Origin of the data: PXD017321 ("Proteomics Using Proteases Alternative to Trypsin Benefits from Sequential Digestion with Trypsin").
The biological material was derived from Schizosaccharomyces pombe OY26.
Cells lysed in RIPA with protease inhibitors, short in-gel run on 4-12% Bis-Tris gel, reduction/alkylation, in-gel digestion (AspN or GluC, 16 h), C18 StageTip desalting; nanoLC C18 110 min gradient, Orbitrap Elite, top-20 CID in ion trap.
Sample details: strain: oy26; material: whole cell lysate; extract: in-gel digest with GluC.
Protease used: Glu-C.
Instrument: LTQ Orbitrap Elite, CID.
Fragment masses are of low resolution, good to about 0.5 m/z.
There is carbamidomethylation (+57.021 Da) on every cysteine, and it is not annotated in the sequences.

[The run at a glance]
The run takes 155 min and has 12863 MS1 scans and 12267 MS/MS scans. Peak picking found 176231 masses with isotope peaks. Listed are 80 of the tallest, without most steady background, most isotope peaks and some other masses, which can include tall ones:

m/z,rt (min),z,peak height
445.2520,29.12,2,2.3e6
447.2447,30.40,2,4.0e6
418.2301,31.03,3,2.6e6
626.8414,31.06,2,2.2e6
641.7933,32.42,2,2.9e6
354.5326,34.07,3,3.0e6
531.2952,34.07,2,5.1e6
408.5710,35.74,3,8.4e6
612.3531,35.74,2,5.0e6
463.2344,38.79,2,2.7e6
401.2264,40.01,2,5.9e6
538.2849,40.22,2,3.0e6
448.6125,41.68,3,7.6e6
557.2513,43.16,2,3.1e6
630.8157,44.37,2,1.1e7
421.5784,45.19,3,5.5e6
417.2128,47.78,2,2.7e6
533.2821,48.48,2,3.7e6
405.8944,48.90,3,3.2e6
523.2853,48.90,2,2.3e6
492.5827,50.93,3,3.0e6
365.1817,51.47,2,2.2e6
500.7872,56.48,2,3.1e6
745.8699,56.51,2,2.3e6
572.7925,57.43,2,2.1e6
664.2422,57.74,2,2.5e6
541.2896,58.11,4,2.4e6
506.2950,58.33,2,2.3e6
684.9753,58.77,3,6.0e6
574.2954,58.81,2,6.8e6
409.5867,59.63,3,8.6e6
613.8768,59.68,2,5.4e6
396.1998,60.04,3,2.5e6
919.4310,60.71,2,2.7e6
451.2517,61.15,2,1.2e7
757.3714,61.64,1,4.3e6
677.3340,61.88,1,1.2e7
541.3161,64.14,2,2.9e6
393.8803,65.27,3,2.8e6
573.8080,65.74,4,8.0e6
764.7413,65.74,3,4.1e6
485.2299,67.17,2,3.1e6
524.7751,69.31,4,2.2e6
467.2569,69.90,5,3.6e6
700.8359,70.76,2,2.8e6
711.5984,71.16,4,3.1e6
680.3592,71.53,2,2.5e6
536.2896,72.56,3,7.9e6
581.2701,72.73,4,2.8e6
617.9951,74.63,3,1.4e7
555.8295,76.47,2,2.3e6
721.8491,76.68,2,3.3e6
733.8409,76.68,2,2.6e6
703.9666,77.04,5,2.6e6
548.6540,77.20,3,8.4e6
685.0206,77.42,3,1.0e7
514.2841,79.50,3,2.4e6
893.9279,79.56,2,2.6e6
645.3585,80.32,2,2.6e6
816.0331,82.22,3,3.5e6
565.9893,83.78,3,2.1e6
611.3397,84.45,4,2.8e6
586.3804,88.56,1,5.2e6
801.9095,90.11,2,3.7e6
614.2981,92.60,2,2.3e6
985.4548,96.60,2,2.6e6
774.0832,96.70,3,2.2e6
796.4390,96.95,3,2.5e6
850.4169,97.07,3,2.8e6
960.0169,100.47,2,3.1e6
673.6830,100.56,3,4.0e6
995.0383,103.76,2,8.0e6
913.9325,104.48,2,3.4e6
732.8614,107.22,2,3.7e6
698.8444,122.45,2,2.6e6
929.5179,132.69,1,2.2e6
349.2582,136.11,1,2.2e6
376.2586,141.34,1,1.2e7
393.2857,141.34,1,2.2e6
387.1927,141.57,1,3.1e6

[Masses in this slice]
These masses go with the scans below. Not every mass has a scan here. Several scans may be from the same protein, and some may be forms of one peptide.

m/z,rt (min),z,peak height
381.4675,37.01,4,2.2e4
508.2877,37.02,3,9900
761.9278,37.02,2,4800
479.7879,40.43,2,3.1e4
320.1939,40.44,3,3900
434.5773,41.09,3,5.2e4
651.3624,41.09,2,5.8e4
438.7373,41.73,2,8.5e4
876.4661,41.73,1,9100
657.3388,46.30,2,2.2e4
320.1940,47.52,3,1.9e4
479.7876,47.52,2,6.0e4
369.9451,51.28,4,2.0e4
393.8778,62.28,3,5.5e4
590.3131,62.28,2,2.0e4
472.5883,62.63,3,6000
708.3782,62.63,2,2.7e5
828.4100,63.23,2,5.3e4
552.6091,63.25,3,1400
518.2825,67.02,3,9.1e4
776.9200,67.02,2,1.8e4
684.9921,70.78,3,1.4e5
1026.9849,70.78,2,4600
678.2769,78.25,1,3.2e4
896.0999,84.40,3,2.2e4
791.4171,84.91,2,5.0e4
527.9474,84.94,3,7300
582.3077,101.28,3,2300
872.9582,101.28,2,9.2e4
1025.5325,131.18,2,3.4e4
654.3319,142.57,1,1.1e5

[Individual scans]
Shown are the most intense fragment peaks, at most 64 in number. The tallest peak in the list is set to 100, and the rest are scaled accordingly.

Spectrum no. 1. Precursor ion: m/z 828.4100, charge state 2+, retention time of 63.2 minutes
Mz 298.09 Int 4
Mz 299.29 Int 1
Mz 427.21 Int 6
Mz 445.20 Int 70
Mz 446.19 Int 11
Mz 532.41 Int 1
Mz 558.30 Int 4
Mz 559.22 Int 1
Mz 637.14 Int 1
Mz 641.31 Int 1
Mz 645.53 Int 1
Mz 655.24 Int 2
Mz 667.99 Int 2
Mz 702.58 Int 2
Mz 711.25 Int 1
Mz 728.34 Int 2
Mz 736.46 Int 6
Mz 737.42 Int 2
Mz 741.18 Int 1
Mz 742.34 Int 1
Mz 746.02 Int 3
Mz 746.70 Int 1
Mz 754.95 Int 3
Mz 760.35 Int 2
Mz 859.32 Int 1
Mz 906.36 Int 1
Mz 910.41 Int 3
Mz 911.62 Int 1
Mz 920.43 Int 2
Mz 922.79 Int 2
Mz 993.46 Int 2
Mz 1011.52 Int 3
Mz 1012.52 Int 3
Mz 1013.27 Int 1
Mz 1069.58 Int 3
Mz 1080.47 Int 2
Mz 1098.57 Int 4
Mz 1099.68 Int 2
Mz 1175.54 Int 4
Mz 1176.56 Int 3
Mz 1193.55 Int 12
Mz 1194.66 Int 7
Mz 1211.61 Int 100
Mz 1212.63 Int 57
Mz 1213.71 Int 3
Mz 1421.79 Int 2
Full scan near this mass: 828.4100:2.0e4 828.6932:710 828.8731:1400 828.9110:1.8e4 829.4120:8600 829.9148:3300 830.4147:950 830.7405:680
Assigned peaks: y(4)-H2O at 427.21, y(4) at 445.20, y(4) M+1 at 446.19, y(5) at 558.30, y(5) M+1 at 559.22, y(7)-H2O at 728.34, b(7) at 736.46, b(7) M+1 at 737.42, b(15)++ at 754.95, b(9) at 910.41, y(9) at 920.43, b(10)-H2O at 993.46, b(10) at 1011.52, b(11)-H2O at 1080.47, b(11) at 1098.57, b(11) M+1 at 1099.68, b(12)-H2O at 1193.55, b(12) at 1211.61, b(12) M+1 at 1212.63
Proposed sequence: AAYKSSQSSTSIPLSE
Probability: 0.99
From: Uncharacterized oxidoreductase C26H5.09c (SPAC26H5.09c, O13991)

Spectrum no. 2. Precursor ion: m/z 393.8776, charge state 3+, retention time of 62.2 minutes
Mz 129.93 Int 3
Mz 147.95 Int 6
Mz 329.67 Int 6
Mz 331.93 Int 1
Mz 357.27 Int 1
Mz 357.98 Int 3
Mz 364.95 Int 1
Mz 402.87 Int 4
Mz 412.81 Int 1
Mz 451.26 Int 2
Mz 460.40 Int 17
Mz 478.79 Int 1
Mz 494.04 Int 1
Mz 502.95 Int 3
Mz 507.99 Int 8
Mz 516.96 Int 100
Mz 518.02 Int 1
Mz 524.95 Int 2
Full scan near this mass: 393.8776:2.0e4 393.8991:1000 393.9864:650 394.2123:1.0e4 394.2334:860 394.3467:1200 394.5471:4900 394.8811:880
Assigned peaks: y(1)-H2O at 129.93, y(1) at 147.95, b(6)++ at 402.87, b(7)-H2O++ at 451.26, b(7)++ at 460.40, b(8)-H2O++ or y(8)-H2O++ at 507.99, y(8)++ or b(8)++ at 516.96
Proposed sequence: FRQKMLDLE
Probability: 0.90
From: Putative nucleosome assembly protein C2D10.11C (SPBC2D10.11c, P78920)

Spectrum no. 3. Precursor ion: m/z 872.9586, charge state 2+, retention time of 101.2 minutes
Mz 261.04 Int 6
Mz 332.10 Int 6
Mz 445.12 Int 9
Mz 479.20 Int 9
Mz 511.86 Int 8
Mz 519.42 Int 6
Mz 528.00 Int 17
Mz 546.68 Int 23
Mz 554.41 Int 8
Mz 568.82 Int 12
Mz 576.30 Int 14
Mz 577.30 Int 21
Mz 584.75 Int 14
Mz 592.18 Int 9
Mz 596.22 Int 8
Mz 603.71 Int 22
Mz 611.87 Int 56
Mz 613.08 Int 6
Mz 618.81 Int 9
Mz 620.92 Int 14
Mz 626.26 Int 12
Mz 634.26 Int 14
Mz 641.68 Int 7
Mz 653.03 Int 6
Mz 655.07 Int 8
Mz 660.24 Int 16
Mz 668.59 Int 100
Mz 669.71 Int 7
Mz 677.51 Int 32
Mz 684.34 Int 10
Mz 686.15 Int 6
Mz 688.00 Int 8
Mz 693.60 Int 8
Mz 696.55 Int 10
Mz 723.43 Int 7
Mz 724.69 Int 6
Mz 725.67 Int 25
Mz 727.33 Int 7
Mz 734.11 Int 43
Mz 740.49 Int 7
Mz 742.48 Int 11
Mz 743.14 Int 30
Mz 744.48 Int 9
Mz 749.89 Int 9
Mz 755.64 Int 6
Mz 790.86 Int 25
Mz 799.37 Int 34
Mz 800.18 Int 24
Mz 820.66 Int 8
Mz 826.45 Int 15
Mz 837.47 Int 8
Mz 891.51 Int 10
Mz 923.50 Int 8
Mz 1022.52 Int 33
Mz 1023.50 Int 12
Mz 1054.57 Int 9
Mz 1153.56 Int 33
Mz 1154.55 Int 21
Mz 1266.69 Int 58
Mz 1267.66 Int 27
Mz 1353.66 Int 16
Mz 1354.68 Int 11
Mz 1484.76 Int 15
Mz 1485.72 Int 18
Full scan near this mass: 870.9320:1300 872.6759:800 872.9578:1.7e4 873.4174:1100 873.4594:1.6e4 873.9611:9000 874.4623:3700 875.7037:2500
Assigned peaks: y(2) at 261.04, y(4) at 479.20, b(10)++ at 511.86, b(11)++ at 577.30, y(5) at 592.18, b(6) at 626.26, b(13)++ at 677.51, b(7) at 740.49, y(13)-H2O++ at 742.48, b(14)++ at 743.14, b(15)++ at 799.37, a(8) at 826.45, b(8)-NH3 at 837.47, y(8) at 891.51, a(9) at 923.50, b(10) at 1022.52, b(10) M+1 at 1023.50, b(11) at 1153.56, b(11) M+1 at 1154.55, b(12) at 1266.69, b(12) M+1 at 1267.66, b(13) at 1353.66, b(13) M+1 at 1354.68, b(14) at 1484.76
Proposed sequence: VSGLLRNNPAMLSMIE
Probability: 0.99
From: Putative nucleosome assembly protein C2D10.11C (SPBC2D10.11c, P78920)

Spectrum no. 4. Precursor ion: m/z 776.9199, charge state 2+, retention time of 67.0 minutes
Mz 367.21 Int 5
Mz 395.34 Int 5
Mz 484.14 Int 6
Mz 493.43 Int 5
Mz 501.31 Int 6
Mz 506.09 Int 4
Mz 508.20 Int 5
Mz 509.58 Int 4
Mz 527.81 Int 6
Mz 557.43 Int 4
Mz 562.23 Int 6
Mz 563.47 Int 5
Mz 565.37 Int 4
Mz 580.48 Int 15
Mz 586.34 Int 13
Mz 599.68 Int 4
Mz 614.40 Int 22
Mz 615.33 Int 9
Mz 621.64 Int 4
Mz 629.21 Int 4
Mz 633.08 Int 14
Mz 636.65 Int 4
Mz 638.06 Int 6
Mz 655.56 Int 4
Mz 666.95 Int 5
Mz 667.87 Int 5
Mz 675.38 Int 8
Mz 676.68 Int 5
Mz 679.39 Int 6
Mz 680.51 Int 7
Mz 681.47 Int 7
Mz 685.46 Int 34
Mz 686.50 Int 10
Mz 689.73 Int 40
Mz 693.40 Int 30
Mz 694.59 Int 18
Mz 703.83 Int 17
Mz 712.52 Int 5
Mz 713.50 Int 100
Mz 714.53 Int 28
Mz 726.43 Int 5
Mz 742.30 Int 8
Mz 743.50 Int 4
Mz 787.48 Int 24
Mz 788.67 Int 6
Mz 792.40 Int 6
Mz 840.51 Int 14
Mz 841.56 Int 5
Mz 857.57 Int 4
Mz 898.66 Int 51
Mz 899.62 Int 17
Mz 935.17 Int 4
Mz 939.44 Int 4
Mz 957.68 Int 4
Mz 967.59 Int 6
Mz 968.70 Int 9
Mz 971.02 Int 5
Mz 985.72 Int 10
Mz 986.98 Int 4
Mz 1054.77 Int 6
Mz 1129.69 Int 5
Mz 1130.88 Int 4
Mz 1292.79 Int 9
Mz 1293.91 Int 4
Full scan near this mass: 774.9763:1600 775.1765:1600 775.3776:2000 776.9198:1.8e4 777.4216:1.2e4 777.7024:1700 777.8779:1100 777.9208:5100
Assigned peaks: b(5) at 501.31, a(6) at 586.34, b(6) at 614.40, b(6) M+1 at 615.33, b(7) at 713.50, b(7) M+1 at 714.53, y(8) at 840.51, y(8) M+1 at 841.56, b(9) at 898.66, b(9) M+1 at 899.62, a(10) at 957.68, b(10)-H2O at 967.59, b(10)-NH3 at 968.70, b(10) at 985.72, b(11)-H2O at 1054.77, b(12) at 1129.69, b(12) M+1 at 1130.88, b(13) at 1292.79, b(13) M+1 at 1293.91
Proposed sequence: GRLSSLVGKSSGYIE
Probability: 0.98
From: Putative nucleosome assembly protein C2D10.11C (SPBC2D10.11c, P78920)

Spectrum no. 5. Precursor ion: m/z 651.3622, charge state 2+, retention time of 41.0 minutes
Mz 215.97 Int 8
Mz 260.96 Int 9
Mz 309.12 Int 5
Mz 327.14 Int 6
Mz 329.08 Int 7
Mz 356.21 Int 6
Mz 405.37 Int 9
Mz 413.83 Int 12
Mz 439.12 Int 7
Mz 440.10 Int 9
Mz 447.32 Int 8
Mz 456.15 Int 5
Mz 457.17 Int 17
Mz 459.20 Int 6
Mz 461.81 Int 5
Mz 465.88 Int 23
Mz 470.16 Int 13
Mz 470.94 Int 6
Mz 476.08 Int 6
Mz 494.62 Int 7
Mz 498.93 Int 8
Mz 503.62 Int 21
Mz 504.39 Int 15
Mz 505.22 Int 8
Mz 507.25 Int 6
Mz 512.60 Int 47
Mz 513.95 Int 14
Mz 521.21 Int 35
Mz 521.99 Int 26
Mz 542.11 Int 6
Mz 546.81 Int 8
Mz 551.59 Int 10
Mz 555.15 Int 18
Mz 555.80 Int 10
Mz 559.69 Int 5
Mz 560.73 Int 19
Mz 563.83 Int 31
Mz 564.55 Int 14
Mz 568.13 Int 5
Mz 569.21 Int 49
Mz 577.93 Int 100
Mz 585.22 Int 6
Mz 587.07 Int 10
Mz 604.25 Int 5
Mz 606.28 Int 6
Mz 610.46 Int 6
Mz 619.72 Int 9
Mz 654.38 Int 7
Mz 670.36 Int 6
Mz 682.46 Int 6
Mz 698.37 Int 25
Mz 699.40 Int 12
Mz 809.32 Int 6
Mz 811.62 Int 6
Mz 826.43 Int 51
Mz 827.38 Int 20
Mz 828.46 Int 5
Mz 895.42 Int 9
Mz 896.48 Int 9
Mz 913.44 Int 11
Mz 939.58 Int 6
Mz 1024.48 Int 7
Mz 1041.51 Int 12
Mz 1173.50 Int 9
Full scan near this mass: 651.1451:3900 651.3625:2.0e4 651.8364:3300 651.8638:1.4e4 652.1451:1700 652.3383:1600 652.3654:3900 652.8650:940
Assigned peaks: y(2) at 260.96, b(3) at 356.21, b(7)++ at 413.83, a(4) at 456.15, b(8)++ at 457.17, y(4)-NH3 at 459.20, y(4) at 476.08, b(9)++ at 521.21, b(5)-NH3 at 568.13, b(10)++ at 577.93, b(5) at 585.22, y(5)-NH3 or y(10)++ at 587.07, y(5) at 604.25, a(6) at 670.36, b(6) at 698.37, b(6) M+1 at 699.40, b(7)-NH3 at 809.32, b(7) at 826.43, b(7) M+1 at 827.38, b(8)-H2O at 895.42, b(8)-NH3 at 896.48, b(8) at 913.44, b(9)-NH3 at 1024.48, b(9) at 1041.51, y(10) at 1173.50
Proposed sequence: KARQTLQSQLE
Probability: 0.99
From: Putative nucleosome assembly protein C2D10.11C (SPBC2D10.11c, P78920)

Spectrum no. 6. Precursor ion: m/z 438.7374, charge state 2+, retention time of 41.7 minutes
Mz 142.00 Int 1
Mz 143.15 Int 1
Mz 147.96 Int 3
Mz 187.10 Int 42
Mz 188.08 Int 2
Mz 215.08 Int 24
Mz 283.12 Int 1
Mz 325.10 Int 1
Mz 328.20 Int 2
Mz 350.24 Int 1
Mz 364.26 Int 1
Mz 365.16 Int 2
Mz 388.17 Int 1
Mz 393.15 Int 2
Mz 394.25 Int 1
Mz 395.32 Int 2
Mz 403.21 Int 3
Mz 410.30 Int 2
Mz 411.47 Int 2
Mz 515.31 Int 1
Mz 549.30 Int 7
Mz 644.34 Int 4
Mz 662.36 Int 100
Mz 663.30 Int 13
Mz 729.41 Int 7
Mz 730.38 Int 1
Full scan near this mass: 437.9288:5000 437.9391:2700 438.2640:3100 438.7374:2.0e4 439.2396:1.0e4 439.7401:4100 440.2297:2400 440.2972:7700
Assigned peaks: y(1) at 147.96, a(2) at 187.10, b(2) at 215.08, y(4)-H2O at 403.21, y(5) at 549.30, y(6)-H2O at 644.34, y(6) at 662.36, y(6) M+1 at 663.30, b(7) at 729.41, b(7) M+1 at 730.38
Proposed sequence: TILKGSEE
Probability: 0.98
From: Large ribosomal subunit protein uL1A (rpl102, O14363)

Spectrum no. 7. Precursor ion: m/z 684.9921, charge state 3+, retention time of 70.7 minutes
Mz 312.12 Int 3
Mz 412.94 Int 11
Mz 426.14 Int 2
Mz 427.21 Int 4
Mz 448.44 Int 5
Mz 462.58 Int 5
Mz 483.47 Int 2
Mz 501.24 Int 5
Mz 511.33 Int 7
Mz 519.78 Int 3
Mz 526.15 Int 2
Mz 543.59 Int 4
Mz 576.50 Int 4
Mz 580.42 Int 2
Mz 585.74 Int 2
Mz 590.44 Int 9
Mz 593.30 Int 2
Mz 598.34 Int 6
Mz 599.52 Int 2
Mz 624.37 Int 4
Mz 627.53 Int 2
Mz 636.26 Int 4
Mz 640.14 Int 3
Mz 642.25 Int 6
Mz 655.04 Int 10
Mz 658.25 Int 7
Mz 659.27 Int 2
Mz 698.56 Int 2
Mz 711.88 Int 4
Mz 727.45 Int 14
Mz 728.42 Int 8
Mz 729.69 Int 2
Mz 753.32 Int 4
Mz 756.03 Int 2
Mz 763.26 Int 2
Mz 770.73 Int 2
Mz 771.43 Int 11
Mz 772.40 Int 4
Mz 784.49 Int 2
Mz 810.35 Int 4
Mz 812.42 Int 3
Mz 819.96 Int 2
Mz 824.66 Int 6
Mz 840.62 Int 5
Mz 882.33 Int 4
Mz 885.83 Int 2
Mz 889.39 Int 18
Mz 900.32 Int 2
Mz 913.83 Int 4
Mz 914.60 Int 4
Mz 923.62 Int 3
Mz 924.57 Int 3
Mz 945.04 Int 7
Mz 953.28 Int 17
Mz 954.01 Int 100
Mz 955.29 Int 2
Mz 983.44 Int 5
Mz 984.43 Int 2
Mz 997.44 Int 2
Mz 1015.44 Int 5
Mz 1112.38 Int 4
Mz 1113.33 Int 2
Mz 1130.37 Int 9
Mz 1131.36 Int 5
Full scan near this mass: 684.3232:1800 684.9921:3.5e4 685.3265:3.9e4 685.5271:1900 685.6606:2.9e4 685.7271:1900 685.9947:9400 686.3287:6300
Assigned peaks: b(8)++ at 412.94, b(5) at 511.33, b(10)++ at 519.78, b(6) at 598.34, b(6) M+1 at 599.52, y(11)-H2O++ at 655.04, y(5) at 658.25, y(5) M+1 at 659.27, b(13)++ at 698.56, b(7) at 727.45, y(6)-H2O at 753.32, b(14)++ at 756.03, y(6) at 771.43, y(6) M+1 at 772.40, y(7)-H2O at 882.33, b(16)++ at 889.39, y(7) at 900.32, b(9) at 923.62, b(17)++ at 953.28, y(8) at 1015.44, y(9) at 1130.37, y(9) M+1 at 1131.36
Proposed sequence: IIKGVSEPVDDELDHEEE
Probability: 0.99
From: Putative nucleosome assembly protein C2D10.11C (SPBC2D10.11c, P78920)

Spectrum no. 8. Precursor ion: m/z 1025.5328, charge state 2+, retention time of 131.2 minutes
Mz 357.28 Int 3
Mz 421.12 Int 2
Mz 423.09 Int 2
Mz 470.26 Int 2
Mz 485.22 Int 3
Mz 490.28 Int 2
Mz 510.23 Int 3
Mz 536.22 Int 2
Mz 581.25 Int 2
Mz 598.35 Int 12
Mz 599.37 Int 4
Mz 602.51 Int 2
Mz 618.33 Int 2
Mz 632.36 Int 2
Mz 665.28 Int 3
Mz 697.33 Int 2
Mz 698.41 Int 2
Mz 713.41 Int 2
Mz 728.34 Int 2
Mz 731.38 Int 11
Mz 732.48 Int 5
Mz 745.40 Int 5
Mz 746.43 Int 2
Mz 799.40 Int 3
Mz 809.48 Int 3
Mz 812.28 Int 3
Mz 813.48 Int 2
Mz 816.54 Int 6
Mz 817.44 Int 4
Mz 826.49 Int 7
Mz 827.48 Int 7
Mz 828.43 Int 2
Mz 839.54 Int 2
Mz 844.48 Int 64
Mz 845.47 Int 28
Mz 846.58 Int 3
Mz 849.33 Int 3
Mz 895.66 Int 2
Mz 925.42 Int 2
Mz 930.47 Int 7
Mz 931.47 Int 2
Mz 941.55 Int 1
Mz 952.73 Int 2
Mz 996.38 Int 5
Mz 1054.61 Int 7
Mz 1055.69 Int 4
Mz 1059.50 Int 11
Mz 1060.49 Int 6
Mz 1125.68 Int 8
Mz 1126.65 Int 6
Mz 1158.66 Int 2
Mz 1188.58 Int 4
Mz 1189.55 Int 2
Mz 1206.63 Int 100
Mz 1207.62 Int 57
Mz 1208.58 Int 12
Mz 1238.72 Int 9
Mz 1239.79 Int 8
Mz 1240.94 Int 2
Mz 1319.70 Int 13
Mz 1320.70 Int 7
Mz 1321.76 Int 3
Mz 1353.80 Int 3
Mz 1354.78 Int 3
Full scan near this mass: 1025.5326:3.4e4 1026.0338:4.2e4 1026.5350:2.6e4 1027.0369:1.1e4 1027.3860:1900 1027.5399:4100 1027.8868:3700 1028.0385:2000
Assigned peaks: b(3)-H2O at 357.28, b(4) at 490.28, b(5) at 618.33, y(5) at 697.33, b(6)-H2O at 713.41, b(6) at 731.38, b(6) M+1 at 732.48, y(6) at 812.28, y(6) M+1 at 813.48, a(7) at 816.54, b(7)-H2O at 826.49, b(7)-NH3 at 827.48, b(7)-NH3 M+1 at 828.43, b(7) at 844.48, b(7) M+1 at 845.47, y(7) at 925.42, b(8) at 941.55, y(8) at 996.38, b(9) at 1054.61, b(9) M+1 at 1055.69, b(10) at 1125.68, b(10) M+1 at 1126.65, y(10)-H2O at 1188.58, y(10)-H2O M+1 at 1189.55, y(10) at 1206.63, y(10) M+1 at 1207.62, b(11) at 1238.72, b(11) M+1 at 1239.79, y(11) at 1319.70, y(11) M+1 at 1320.70, b(12) at 1353.80, b(12) M+1 at 1354.78
Proposed sequence: VFKDQIIPLAIDCFLEE
Probability: 0.99
From: Putative nucleosome assembly protein C2D10.11C (SPBC2D10.11c, P78920)

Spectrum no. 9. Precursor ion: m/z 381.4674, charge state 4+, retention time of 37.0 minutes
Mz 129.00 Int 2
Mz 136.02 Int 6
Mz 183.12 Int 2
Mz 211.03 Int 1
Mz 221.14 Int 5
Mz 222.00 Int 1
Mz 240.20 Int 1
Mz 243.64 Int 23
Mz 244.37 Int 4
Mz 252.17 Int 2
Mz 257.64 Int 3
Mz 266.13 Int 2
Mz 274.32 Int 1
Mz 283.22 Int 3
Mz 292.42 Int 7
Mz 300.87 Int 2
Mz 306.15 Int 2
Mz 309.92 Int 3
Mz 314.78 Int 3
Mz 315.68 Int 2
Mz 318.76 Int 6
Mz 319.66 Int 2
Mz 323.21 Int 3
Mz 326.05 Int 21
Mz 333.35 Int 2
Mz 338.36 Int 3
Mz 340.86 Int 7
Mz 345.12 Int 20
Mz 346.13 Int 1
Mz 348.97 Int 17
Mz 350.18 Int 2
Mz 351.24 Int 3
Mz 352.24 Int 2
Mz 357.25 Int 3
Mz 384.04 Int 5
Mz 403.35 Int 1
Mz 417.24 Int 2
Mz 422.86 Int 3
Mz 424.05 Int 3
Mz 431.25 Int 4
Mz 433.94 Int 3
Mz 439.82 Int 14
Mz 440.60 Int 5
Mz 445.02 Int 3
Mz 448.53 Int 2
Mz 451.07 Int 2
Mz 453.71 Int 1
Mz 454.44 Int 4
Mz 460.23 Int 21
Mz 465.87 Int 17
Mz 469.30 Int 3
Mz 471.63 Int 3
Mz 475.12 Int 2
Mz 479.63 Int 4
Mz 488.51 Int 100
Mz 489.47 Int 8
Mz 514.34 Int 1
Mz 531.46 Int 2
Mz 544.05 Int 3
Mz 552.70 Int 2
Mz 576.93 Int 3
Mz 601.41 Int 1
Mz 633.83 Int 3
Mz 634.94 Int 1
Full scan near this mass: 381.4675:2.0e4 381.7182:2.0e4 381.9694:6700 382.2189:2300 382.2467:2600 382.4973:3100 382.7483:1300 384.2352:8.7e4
Assigned peaks: imm(Y) at 136.02, y(7)++ at 439.82, y(11)+++ at 465.87, y(8)++ at 488.51, y(10)++ at 633.83
Proposed sequence: KKYQPIFSRRAE
Probability: 0.99
From: Putative nucleosome assembly protein C2D10.11C (SPBC2D10.11c, P78920)

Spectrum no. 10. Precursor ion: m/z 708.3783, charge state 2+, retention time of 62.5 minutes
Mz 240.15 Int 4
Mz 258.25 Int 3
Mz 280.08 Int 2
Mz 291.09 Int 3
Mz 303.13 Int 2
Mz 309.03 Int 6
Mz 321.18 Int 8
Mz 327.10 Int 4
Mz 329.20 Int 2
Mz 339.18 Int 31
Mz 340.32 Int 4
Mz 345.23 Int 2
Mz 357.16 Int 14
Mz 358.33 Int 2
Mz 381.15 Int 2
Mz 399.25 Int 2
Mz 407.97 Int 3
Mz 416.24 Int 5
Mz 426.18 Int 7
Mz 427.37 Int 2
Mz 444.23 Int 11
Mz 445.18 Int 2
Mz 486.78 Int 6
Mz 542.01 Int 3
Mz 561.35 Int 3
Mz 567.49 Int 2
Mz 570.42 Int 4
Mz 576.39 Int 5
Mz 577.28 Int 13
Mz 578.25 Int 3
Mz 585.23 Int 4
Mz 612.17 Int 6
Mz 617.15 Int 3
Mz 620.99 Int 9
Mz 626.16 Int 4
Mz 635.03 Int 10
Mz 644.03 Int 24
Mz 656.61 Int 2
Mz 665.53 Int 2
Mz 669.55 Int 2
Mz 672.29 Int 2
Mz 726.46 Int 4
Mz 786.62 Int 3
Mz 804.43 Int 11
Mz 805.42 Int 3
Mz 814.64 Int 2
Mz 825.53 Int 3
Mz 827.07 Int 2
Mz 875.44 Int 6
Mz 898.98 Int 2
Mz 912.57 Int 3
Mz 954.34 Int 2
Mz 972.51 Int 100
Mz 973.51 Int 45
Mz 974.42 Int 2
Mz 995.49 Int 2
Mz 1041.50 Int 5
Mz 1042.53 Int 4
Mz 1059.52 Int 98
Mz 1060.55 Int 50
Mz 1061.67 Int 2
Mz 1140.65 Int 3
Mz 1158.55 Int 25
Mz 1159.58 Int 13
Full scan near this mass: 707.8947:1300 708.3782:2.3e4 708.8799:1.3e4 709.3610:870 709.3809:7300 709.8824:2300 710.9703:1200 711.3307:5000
Assigned peaks: b(2)-H2O at 240.15, b(2) at 258.25, a(3) at 329.20, b(3)-H2O at 339.18, b(3) at 357.16, b(3) M+1 at 358.33, a(4) at 416.24, b(4)-H2O at 426.18, b(4)-H2O M+1 at 427.37, b(4) at 444.23, b(4) M+1 at 445.18, y(9)++ at 486.78, y(5) at 577.28, y(5) M+1 at 578.25, b(6) at 612.17, b(12)++ or y(12)-H2O++ at 635.03, y(12)++ at 644.03, y(6)-H2O at 672.29, b(7) at 726.46, y(7) at 804.43, y(7) M+1 at 805.42, y(8) at 875.44, y(9) at 972.51, y(9) M+1 at 973.51, b(9) at 995.49, y(10)-H2O at 1041.50, y(10) at 1059.52, y(10) M+1 at 1060.55, y(11)-H2O at 1140.65, y(11) at 1158.55, y(11) M+1 at 1159.58
Proposed sequence: [Acetyl]-SKVSPANIRSSVE
Probability: 0.99
From: Large ribosomal subunit protein uL1A (rpl102, O14363)

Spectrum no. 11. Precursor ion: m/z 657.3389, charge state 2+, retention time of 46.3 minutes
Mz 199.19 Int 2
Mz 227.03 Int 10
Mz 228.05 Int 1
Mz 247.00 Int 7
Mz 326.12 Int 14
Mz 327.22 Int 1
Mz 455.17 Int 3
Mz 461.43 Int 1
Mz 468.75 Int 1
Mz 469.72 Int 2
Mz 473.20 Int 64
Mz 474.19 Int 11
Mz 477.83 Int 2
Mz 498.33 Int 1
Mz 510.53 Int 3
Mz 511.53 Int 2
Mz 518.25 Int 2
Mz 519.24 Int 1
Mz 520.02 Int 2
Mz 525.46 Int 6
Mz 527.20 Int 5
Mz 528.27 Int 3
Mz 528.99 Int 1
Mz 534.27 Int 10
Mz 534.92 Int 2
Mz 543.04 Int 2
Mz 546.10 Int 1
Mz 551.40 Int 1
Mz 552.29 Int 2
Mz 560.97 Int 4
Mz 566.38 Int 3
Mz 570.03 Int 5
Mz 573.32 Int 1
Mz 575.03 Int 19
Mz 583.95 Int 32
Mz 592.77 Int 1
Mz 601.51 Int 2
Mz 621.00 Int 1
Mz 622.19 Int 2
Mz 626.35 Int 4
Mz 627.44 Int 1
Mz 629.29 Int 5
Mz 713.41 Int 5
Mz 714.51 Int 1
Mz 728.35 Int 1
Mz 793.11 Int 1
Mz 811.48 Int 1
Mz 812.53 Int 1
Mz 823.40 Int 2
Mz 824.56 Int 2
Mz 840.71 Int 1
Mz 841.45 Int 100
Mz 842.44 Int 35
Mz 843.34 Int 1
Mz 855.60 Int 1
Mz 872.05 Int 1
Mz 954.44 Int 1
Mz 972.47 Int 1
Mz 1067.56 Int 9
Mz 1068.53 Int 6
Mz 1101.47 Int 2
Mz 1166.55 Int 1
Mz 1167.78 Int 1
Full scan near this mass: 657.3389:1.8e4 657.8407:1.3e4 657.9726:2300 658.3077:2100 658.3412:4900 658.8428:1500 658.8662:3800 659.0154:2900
Assigned peaks: y(2) at 247.00, y(4)-H2O at 455.17, b(8)++ at 469.72, y(4) at 473.20, y(4) M+1 at 474.19, y(8)-H2O++ at 477.83, b(9)++ at 534.27, b(10)-H2O++ at 575.03, b(10)++ at 583.95, b(5) at 626.35, b(5) M+1 at 627.44, b(6) at 713.41, b(6) M+1 at 714.51, b(7)-H2O at 823.40, b(7) at 841.45, b(7) M+1 at 842.44, b(9) at 1067.56, b(9) M+1 at 1068.53
Proposed sequence: IVERQSQPEVE
Probability: 0.99
From: Actin-related protein 2/3 complex subunit 4 (arc4, Q92352)

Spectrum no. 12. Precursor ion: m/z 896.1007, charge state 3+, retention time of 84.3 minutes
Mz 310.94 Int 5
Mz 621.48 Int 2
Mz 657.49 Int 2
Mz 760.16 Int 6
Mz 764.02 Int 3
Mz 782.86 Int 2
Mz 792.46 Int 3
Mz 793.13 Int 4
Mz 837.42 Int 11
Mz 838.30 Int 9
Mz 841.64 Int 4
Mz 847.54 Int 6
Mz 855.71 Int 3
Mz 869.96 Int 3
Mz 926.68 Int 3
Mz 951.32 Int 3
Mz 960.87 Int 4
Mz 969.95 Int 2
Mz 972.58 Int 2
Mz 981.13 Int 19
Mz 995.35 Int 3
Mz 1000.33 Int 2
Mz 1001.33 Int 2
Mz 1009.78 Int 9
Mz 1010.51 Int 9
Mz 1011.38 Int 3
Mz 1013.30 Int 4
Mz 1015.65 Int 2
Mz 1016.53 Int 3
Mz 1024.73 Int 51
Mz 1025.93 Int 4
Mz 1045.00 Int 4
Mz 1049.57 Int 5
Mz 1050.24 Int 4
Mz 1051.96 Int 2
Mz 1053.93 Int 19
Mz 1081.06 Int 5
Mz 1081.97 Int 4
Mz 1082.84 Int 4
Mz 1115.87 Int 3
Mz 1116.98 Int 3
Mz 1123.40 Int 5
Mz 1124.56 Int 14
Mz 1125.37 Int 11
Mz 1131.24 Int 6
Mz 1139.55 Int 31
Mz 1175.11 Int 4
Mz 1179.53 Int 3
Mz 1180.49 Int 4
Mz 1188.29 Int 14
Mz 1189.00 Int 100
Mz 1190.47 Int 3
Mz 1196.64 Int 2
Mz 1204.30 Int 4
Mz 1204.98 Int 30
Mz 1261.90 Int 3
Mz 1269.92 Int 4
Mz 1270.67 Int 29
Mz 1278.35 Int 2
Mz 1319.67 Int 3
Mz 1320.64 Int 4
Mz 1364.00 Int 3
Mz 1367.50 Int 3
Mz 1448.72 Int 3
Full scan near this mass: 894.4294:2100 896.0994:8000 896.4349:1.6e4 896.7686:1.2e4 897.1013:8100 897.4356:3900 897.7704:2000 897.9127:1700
Assigned peaks: y(2) at 310.94, y(15)++ at 837.42, y(18)++ at 981.13, b(9)-H2O at 995.35, b(18)++ at 1009.78, b(9) at 1013.30, y(19)++ at 1024.73, b(19)++ at 1053.93, y(20)++ at 1081.06, y(10) at 1123.40, y(21)++ at 1124.56, b(21)++ at 1139.55, b(22)++ at 1189.00, y(22)++ at 1204.98, y(12) at 1319.67, b(12) at 1367.50, y(13) at 1448.72
Proposed sequence: MFCSISGETPKEPVISRVSGNVYE
Probability: 0.99
From: Pre-mRNA-processing factor 19 (prp19, O14011)

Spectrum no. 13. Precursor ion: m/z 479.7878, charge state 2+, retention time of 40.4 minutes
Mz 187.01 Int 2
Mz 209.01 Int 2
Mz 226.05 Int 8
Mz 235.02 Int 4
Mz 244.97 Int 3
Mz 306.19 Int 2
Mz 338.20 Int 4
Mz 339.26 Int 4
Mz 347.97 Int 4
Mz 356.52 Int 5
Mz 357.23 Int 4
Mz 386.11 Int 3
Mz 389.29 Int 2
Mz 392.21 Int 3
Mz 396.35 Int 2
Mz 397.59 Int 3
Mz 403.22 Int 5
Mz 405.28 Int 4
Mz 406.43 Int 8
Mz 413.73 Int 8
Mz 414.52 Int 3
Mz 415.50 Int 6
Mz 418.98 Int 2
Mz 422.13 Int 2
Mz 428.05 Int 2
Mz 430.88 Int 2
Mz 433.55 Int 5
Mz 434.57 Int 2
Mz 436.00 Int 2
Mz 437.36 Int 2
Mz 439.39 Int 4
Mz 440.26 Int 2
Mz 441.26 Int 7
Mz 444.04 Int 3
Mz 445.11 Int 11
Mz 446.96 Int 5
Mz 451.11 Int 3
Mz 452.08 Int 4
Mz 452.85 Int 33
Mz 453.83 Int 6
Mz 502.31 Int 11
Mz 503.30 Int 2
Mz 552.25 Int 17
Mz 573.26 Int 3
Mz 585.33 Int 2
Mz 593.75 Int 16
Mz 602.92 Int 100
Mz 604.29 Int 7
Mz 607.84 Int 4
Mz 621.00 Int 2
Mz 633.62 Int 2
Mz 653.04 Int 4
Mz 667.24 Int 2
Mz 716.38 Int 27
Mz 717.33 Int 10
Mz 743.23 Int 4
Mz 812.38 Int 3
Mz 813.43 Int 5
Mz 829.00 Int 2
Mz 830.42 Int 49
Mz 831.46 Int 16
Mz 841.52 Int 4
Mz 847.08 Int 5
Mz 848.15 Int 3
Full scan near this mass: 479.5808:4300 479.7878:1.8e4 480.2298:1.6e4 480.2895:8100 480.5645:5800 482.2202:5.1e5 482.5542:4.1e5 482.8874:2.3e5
Assigned peaks: b(2)-NH3 at 226.05, b(3)-H2O at 338.20, b(3)-NH3 at 339.26, y(3) at 403.22, y(4) at 502.31, y(4) M+1 at 503.30, y(5)-H2O at 585.33, y(6) at 716.38, y(6) M+1 at 717.33, y(7)-NH3 at 813.43, y(7) at 830.42, y(7) M+1 at 831.46
Proposed sequence: KNLTVRVE
Probability: 0.99
From: Putative nucleosome assembly protein C2D10.11C (SPBC2D10.11c, P78920)

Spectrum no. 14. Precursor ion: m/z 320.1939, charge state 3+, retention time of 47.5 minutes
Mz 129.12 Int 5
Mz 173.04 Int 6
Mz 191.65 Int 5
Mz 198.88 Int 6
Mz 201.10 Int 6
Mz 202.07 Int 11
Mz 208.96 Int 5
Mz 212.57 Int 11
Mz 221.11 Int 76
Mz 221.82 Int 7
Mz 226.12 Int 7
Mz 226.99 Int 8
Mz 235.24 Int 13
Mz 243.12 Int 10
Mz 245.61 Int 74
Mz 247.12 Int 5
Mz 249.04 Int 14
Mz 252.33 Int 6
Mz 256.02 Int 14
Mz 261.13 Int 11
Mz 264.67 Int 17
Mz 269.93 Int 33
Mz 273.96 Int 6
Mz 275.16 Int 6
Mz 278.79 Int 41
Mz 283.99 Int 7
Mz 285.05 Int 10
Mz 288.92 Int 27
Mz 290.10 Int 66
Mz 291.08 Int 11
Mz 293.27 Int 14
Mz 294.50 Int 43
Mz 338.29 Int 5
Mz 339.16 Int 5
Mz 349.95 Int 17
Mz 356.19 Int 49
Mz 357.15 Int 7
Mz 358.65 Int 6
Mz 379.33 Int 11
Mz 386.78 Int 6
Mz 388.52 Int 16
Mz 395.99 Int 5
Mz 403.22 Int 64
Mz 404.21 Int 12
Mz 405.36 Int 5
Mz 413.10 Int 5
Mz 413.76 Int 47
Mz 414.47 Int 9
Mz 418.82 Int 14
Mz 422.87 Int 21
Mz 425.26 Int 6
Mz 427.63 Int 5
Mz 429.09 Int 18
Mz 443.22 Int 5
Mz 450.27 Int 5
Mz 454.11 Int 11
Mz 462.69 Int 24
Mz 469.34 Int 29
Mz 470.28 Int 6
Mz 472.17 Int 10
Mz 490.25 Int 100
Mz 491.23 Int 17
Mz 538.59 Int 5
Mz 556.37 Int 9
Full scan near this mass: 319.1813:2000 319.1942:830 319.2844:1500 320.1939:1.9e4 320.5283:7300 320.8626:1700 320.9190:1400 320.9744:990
Assigned peaks: y(3)++ at 202.07, b(4)++ at 235.24, b(2) at 243.12, y(4)++ at 245.61, b(5)++ at 278.79, y(2) at 290.10, b(3)-NH3 at 339.16, b(3) at 356.19, b(3) M+1 at 357.15, y(3) at 403.22, y(3) M+1 at 404.21, b(7)++ at 413.76, y(7)++ at 422.87, b(4) at 469.34, b(4) M+1 at 470.28, y(4) at 490.25, y(4) M+1 at 491.23, b(5) at 556.37
Proposed sequence: NKILSIRD
Probability: 0.90
Not ruled out: KNLTVRVE [0.05]
Another sequence also explains some of the peaks.

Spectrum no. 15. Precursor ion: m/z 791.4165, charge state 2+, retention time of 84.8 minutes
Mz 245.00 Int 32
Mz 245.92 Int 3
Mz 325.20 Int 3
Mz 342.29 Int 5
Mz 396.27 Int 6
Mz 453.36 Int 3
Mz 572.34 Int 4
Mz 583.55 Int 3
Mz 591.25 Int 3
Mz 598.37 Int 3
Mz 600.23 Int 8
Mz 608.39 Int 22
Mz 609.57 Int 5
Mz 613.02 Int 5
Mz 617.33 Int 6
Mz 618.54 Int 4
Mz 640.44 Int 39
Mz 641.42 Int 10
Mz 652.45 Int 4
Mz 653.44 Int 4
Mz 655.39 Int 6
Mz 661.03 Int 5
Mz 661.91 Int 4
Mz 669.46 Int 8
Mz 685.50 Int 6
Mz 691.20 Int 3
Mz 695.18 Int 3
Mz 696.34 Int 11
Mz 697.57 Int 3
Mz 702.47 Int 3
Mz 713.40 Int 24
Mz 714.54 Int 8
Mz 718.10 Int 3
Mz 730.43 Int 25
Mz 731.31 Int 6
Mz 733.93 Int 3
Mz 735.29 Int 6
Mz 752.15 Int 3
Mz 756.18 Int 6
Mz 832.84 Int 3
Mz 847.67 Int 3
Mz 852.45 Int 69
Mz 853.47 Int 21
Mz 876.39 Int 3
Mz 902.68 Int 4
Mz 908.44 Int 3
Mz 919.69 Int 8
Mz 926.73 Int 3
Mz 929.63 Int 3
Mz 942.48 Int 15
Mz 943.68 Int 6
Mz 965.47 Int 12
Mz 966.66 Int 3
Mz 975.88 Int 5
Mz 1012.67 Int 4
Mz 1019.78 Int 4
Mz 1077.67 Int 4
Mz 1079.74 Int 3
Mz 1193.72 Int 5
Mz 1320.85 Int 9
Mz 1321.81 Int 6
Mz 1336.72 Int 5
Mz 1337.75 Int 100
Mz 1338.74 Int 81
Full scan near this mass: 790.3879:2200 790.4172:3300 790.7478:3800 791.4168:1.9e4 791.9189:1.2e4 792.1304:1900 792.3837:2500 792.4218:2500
Assigned peaks: y(2) at 245.00, b(5)-NH3 at 600.23, b(5) at 617.33, y(6) at 640.44, y(6) M+1 at 641.42, a(6) at 702.47, b(6)-NH3 at 713.40, b(6)-NH3 M+1 at 714.54, b(6) at 730.43, b(6) M+1 at 731.31, y(8) at 852.45, y(8) M+1 at 853.47, b(8) at 942.48, b(8) M+1 at 943.68, y(9) at 965.47, y(9) M+1 at 966.66, y(10) at 1079.74, y(11) at 1193.72, b(12)-NH3 at 1320.85, b(12) at 1337.75, b(12) M+1 at 1338.74
Proposed sequence: IFQNNLPDPKGIPE
Probability: 0.99
From: Putative nucleosome assembly protein C2D10.11C (SPBC2D10.11c, P78920)

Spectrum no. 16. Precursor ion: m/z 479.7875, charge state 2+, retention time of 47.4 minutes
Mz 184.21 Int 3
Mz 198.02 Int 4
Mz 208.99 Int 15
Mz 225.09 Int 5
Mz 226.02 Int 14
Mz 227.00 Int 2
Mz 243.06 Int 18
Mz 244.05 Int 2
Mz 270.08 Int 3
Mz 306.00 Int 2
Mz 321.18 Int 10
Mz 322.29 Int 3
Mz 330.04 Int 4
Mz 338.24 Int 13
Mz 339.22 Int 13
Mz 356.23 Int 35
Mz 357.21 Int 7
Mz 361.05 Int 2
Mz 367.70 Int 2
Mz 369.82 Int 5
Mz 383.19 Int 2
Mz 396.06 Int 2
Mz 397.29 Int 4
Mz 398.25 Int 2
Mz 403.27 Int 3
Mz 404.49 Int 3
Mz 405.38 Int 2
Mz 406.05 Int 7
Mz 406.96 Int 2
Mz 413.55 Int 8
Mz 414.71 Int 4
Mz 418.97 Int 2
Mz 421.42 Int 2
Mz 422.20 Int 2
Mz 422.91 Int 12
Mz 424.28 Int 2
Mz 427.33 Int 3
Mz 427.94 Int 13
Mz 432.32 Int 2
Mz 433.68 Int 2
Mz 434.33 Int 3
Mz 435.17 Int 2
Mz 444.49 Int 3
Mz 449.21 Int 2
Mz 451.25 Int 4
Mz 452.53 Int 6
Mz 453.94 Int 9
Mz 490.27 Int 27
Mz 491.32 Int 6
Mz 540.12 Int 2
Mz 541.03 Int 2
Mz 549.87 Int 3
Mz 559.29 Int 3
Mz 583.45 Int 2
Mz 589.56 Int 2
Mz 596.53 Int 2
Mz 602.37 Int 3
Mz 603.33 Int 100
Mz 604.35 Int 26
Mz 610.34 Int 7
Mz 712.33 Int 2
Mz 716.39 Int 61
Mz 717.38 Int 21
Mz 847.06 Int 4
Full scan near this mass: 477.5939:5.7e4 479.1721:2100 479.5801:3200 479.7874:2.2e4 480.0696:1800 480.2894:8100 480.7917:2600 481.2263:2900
Assigned peaks: b(2)-H2O at 225.09, b(2)-NH3 at 226.02, b(2) at 243.06, b(3)-H2O at 338.24, b(3)-NH3 at 339.22, b(3) at 356.23, b(3) M+1 at 357.21, y(3) at 403.27, y(5) at 603.33, y(5) M+1 at 604.35, b(6) at 712.33, y(6) at 716.39, y(6) M+1 at 717.38
Proposed sequence: KNLTVRVE
Probability: 0.70
Not ruled out: KNILSDRL [0.15]; NKLTVRVE [0.05]
From: Putative nucleosome assembly protein C2D10.11C (SPBC2D10.11c, P78920), if the peptide is right

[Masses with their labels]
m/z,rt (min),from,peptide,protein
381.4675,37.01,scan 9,KKYQPIFSRRAE,SPBC2D10.11c
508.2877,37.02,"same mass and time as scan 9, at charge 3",KKYQPIFSRRAE,SPBC2D10.11c
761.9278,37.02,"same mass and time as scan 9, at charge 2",KKYQPIFSRRAE,SPBC2D10.11c
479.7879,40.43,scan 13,KNLTVRVE,SPBC2D10.11c
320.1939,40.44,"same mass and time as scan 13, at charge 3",KNLTVRVE,SPBC2D10.11c
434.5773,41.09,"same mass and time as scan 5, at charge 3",KARQTLQSQLE,SPBC2D10.11c
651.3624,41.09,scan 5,KARQTLQSQLE,SPBC2D10.11c
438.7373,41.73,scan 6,TILKGSEE,rpl102
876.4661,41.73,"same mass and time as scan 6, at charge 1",TILKGSEE,rpl102
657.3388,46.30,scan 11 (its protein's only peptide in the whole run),IVERQSQPEVE,arc4 (rests on one peptide)
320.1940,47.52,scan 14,NKILSIRD,-
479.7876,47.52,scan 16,KNLTVRVE (uncertain),"SPBC2D10.11c, if the peptide is right"
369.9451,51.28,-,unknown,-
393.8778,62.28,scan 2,FRQKMLDLE,SPBC2D10.11c
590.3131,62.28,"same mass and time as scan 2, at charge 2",FRQKMLDLE,SPBC2D10.11c
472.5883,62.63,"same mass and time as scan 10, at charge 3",[Acetyl]-SKVSPANIRSSVE,rpl102
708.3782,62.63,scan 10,[Acetyl]-SKVSPANIRSSVE,rpl102
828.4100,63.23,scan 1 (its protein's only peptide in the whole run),AAYKSSQSSTSIPLSE,SPAC26H5.09c (rests on one peptide)
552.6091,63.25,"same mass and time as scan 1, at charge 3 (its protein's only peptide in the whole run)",AAYKSSQSSTSIPLSE,SPAC26H5.09c (rests on one peptide)
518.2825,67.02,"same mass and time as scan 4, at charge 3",GRLSSLVGKSSGYIE,SPBC2D10.11c
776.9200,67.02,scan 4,GRLSSLVGKSSGYIE,SPBC2D10.11c
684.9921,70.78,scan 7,IIKGVSEPVDDELDHEEE,SPBC2D10.11c
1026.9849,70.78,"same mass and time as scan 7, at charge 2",IIKGVSEPVDDELDHEEE,SPBC2D10.11c
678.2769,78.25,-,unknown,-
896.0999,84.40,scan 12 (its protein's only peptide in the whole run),MFCSISGETPKEPVISRVSGNVYE,prp19 (rests on one peptide)
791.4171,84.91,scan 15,IFQNNLPDPKGIPE,SPBC2D10.11c
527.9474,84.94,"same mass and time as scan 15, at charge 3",IFQNNLPDPKGIPE,SPBC2D10.11c
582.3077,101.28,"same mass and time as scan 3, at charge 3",VSGLLRNNPAMLSMIE,SPBC2D10.11c
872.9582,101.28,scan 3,VSGLLRNNPAMLSMIE,SPBC2D10.11c
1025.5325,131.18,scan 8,VFKDQIIPLAIDCFLEE,SPBC2D10.11c
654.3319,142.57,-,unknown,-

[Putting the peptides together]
- Scans 2, 3, 4, 5, 7, 8, 9, 13 and 15: 9 peptides of Putative nucleosome assembly protein C2D10.11C (SPBC2D10.11c, P78920). These scans cover residues 37-47, 55-85, 112-120, 125-168, 260-267 and 325-341 of its 379 residues. Scan 16 may belong here too.
- Scans 6 and 10: 2 peptides of Large ribosomal subunit protein uL1A (rpl102, O14363). These scans cover residues 2-22 of its 216 residues.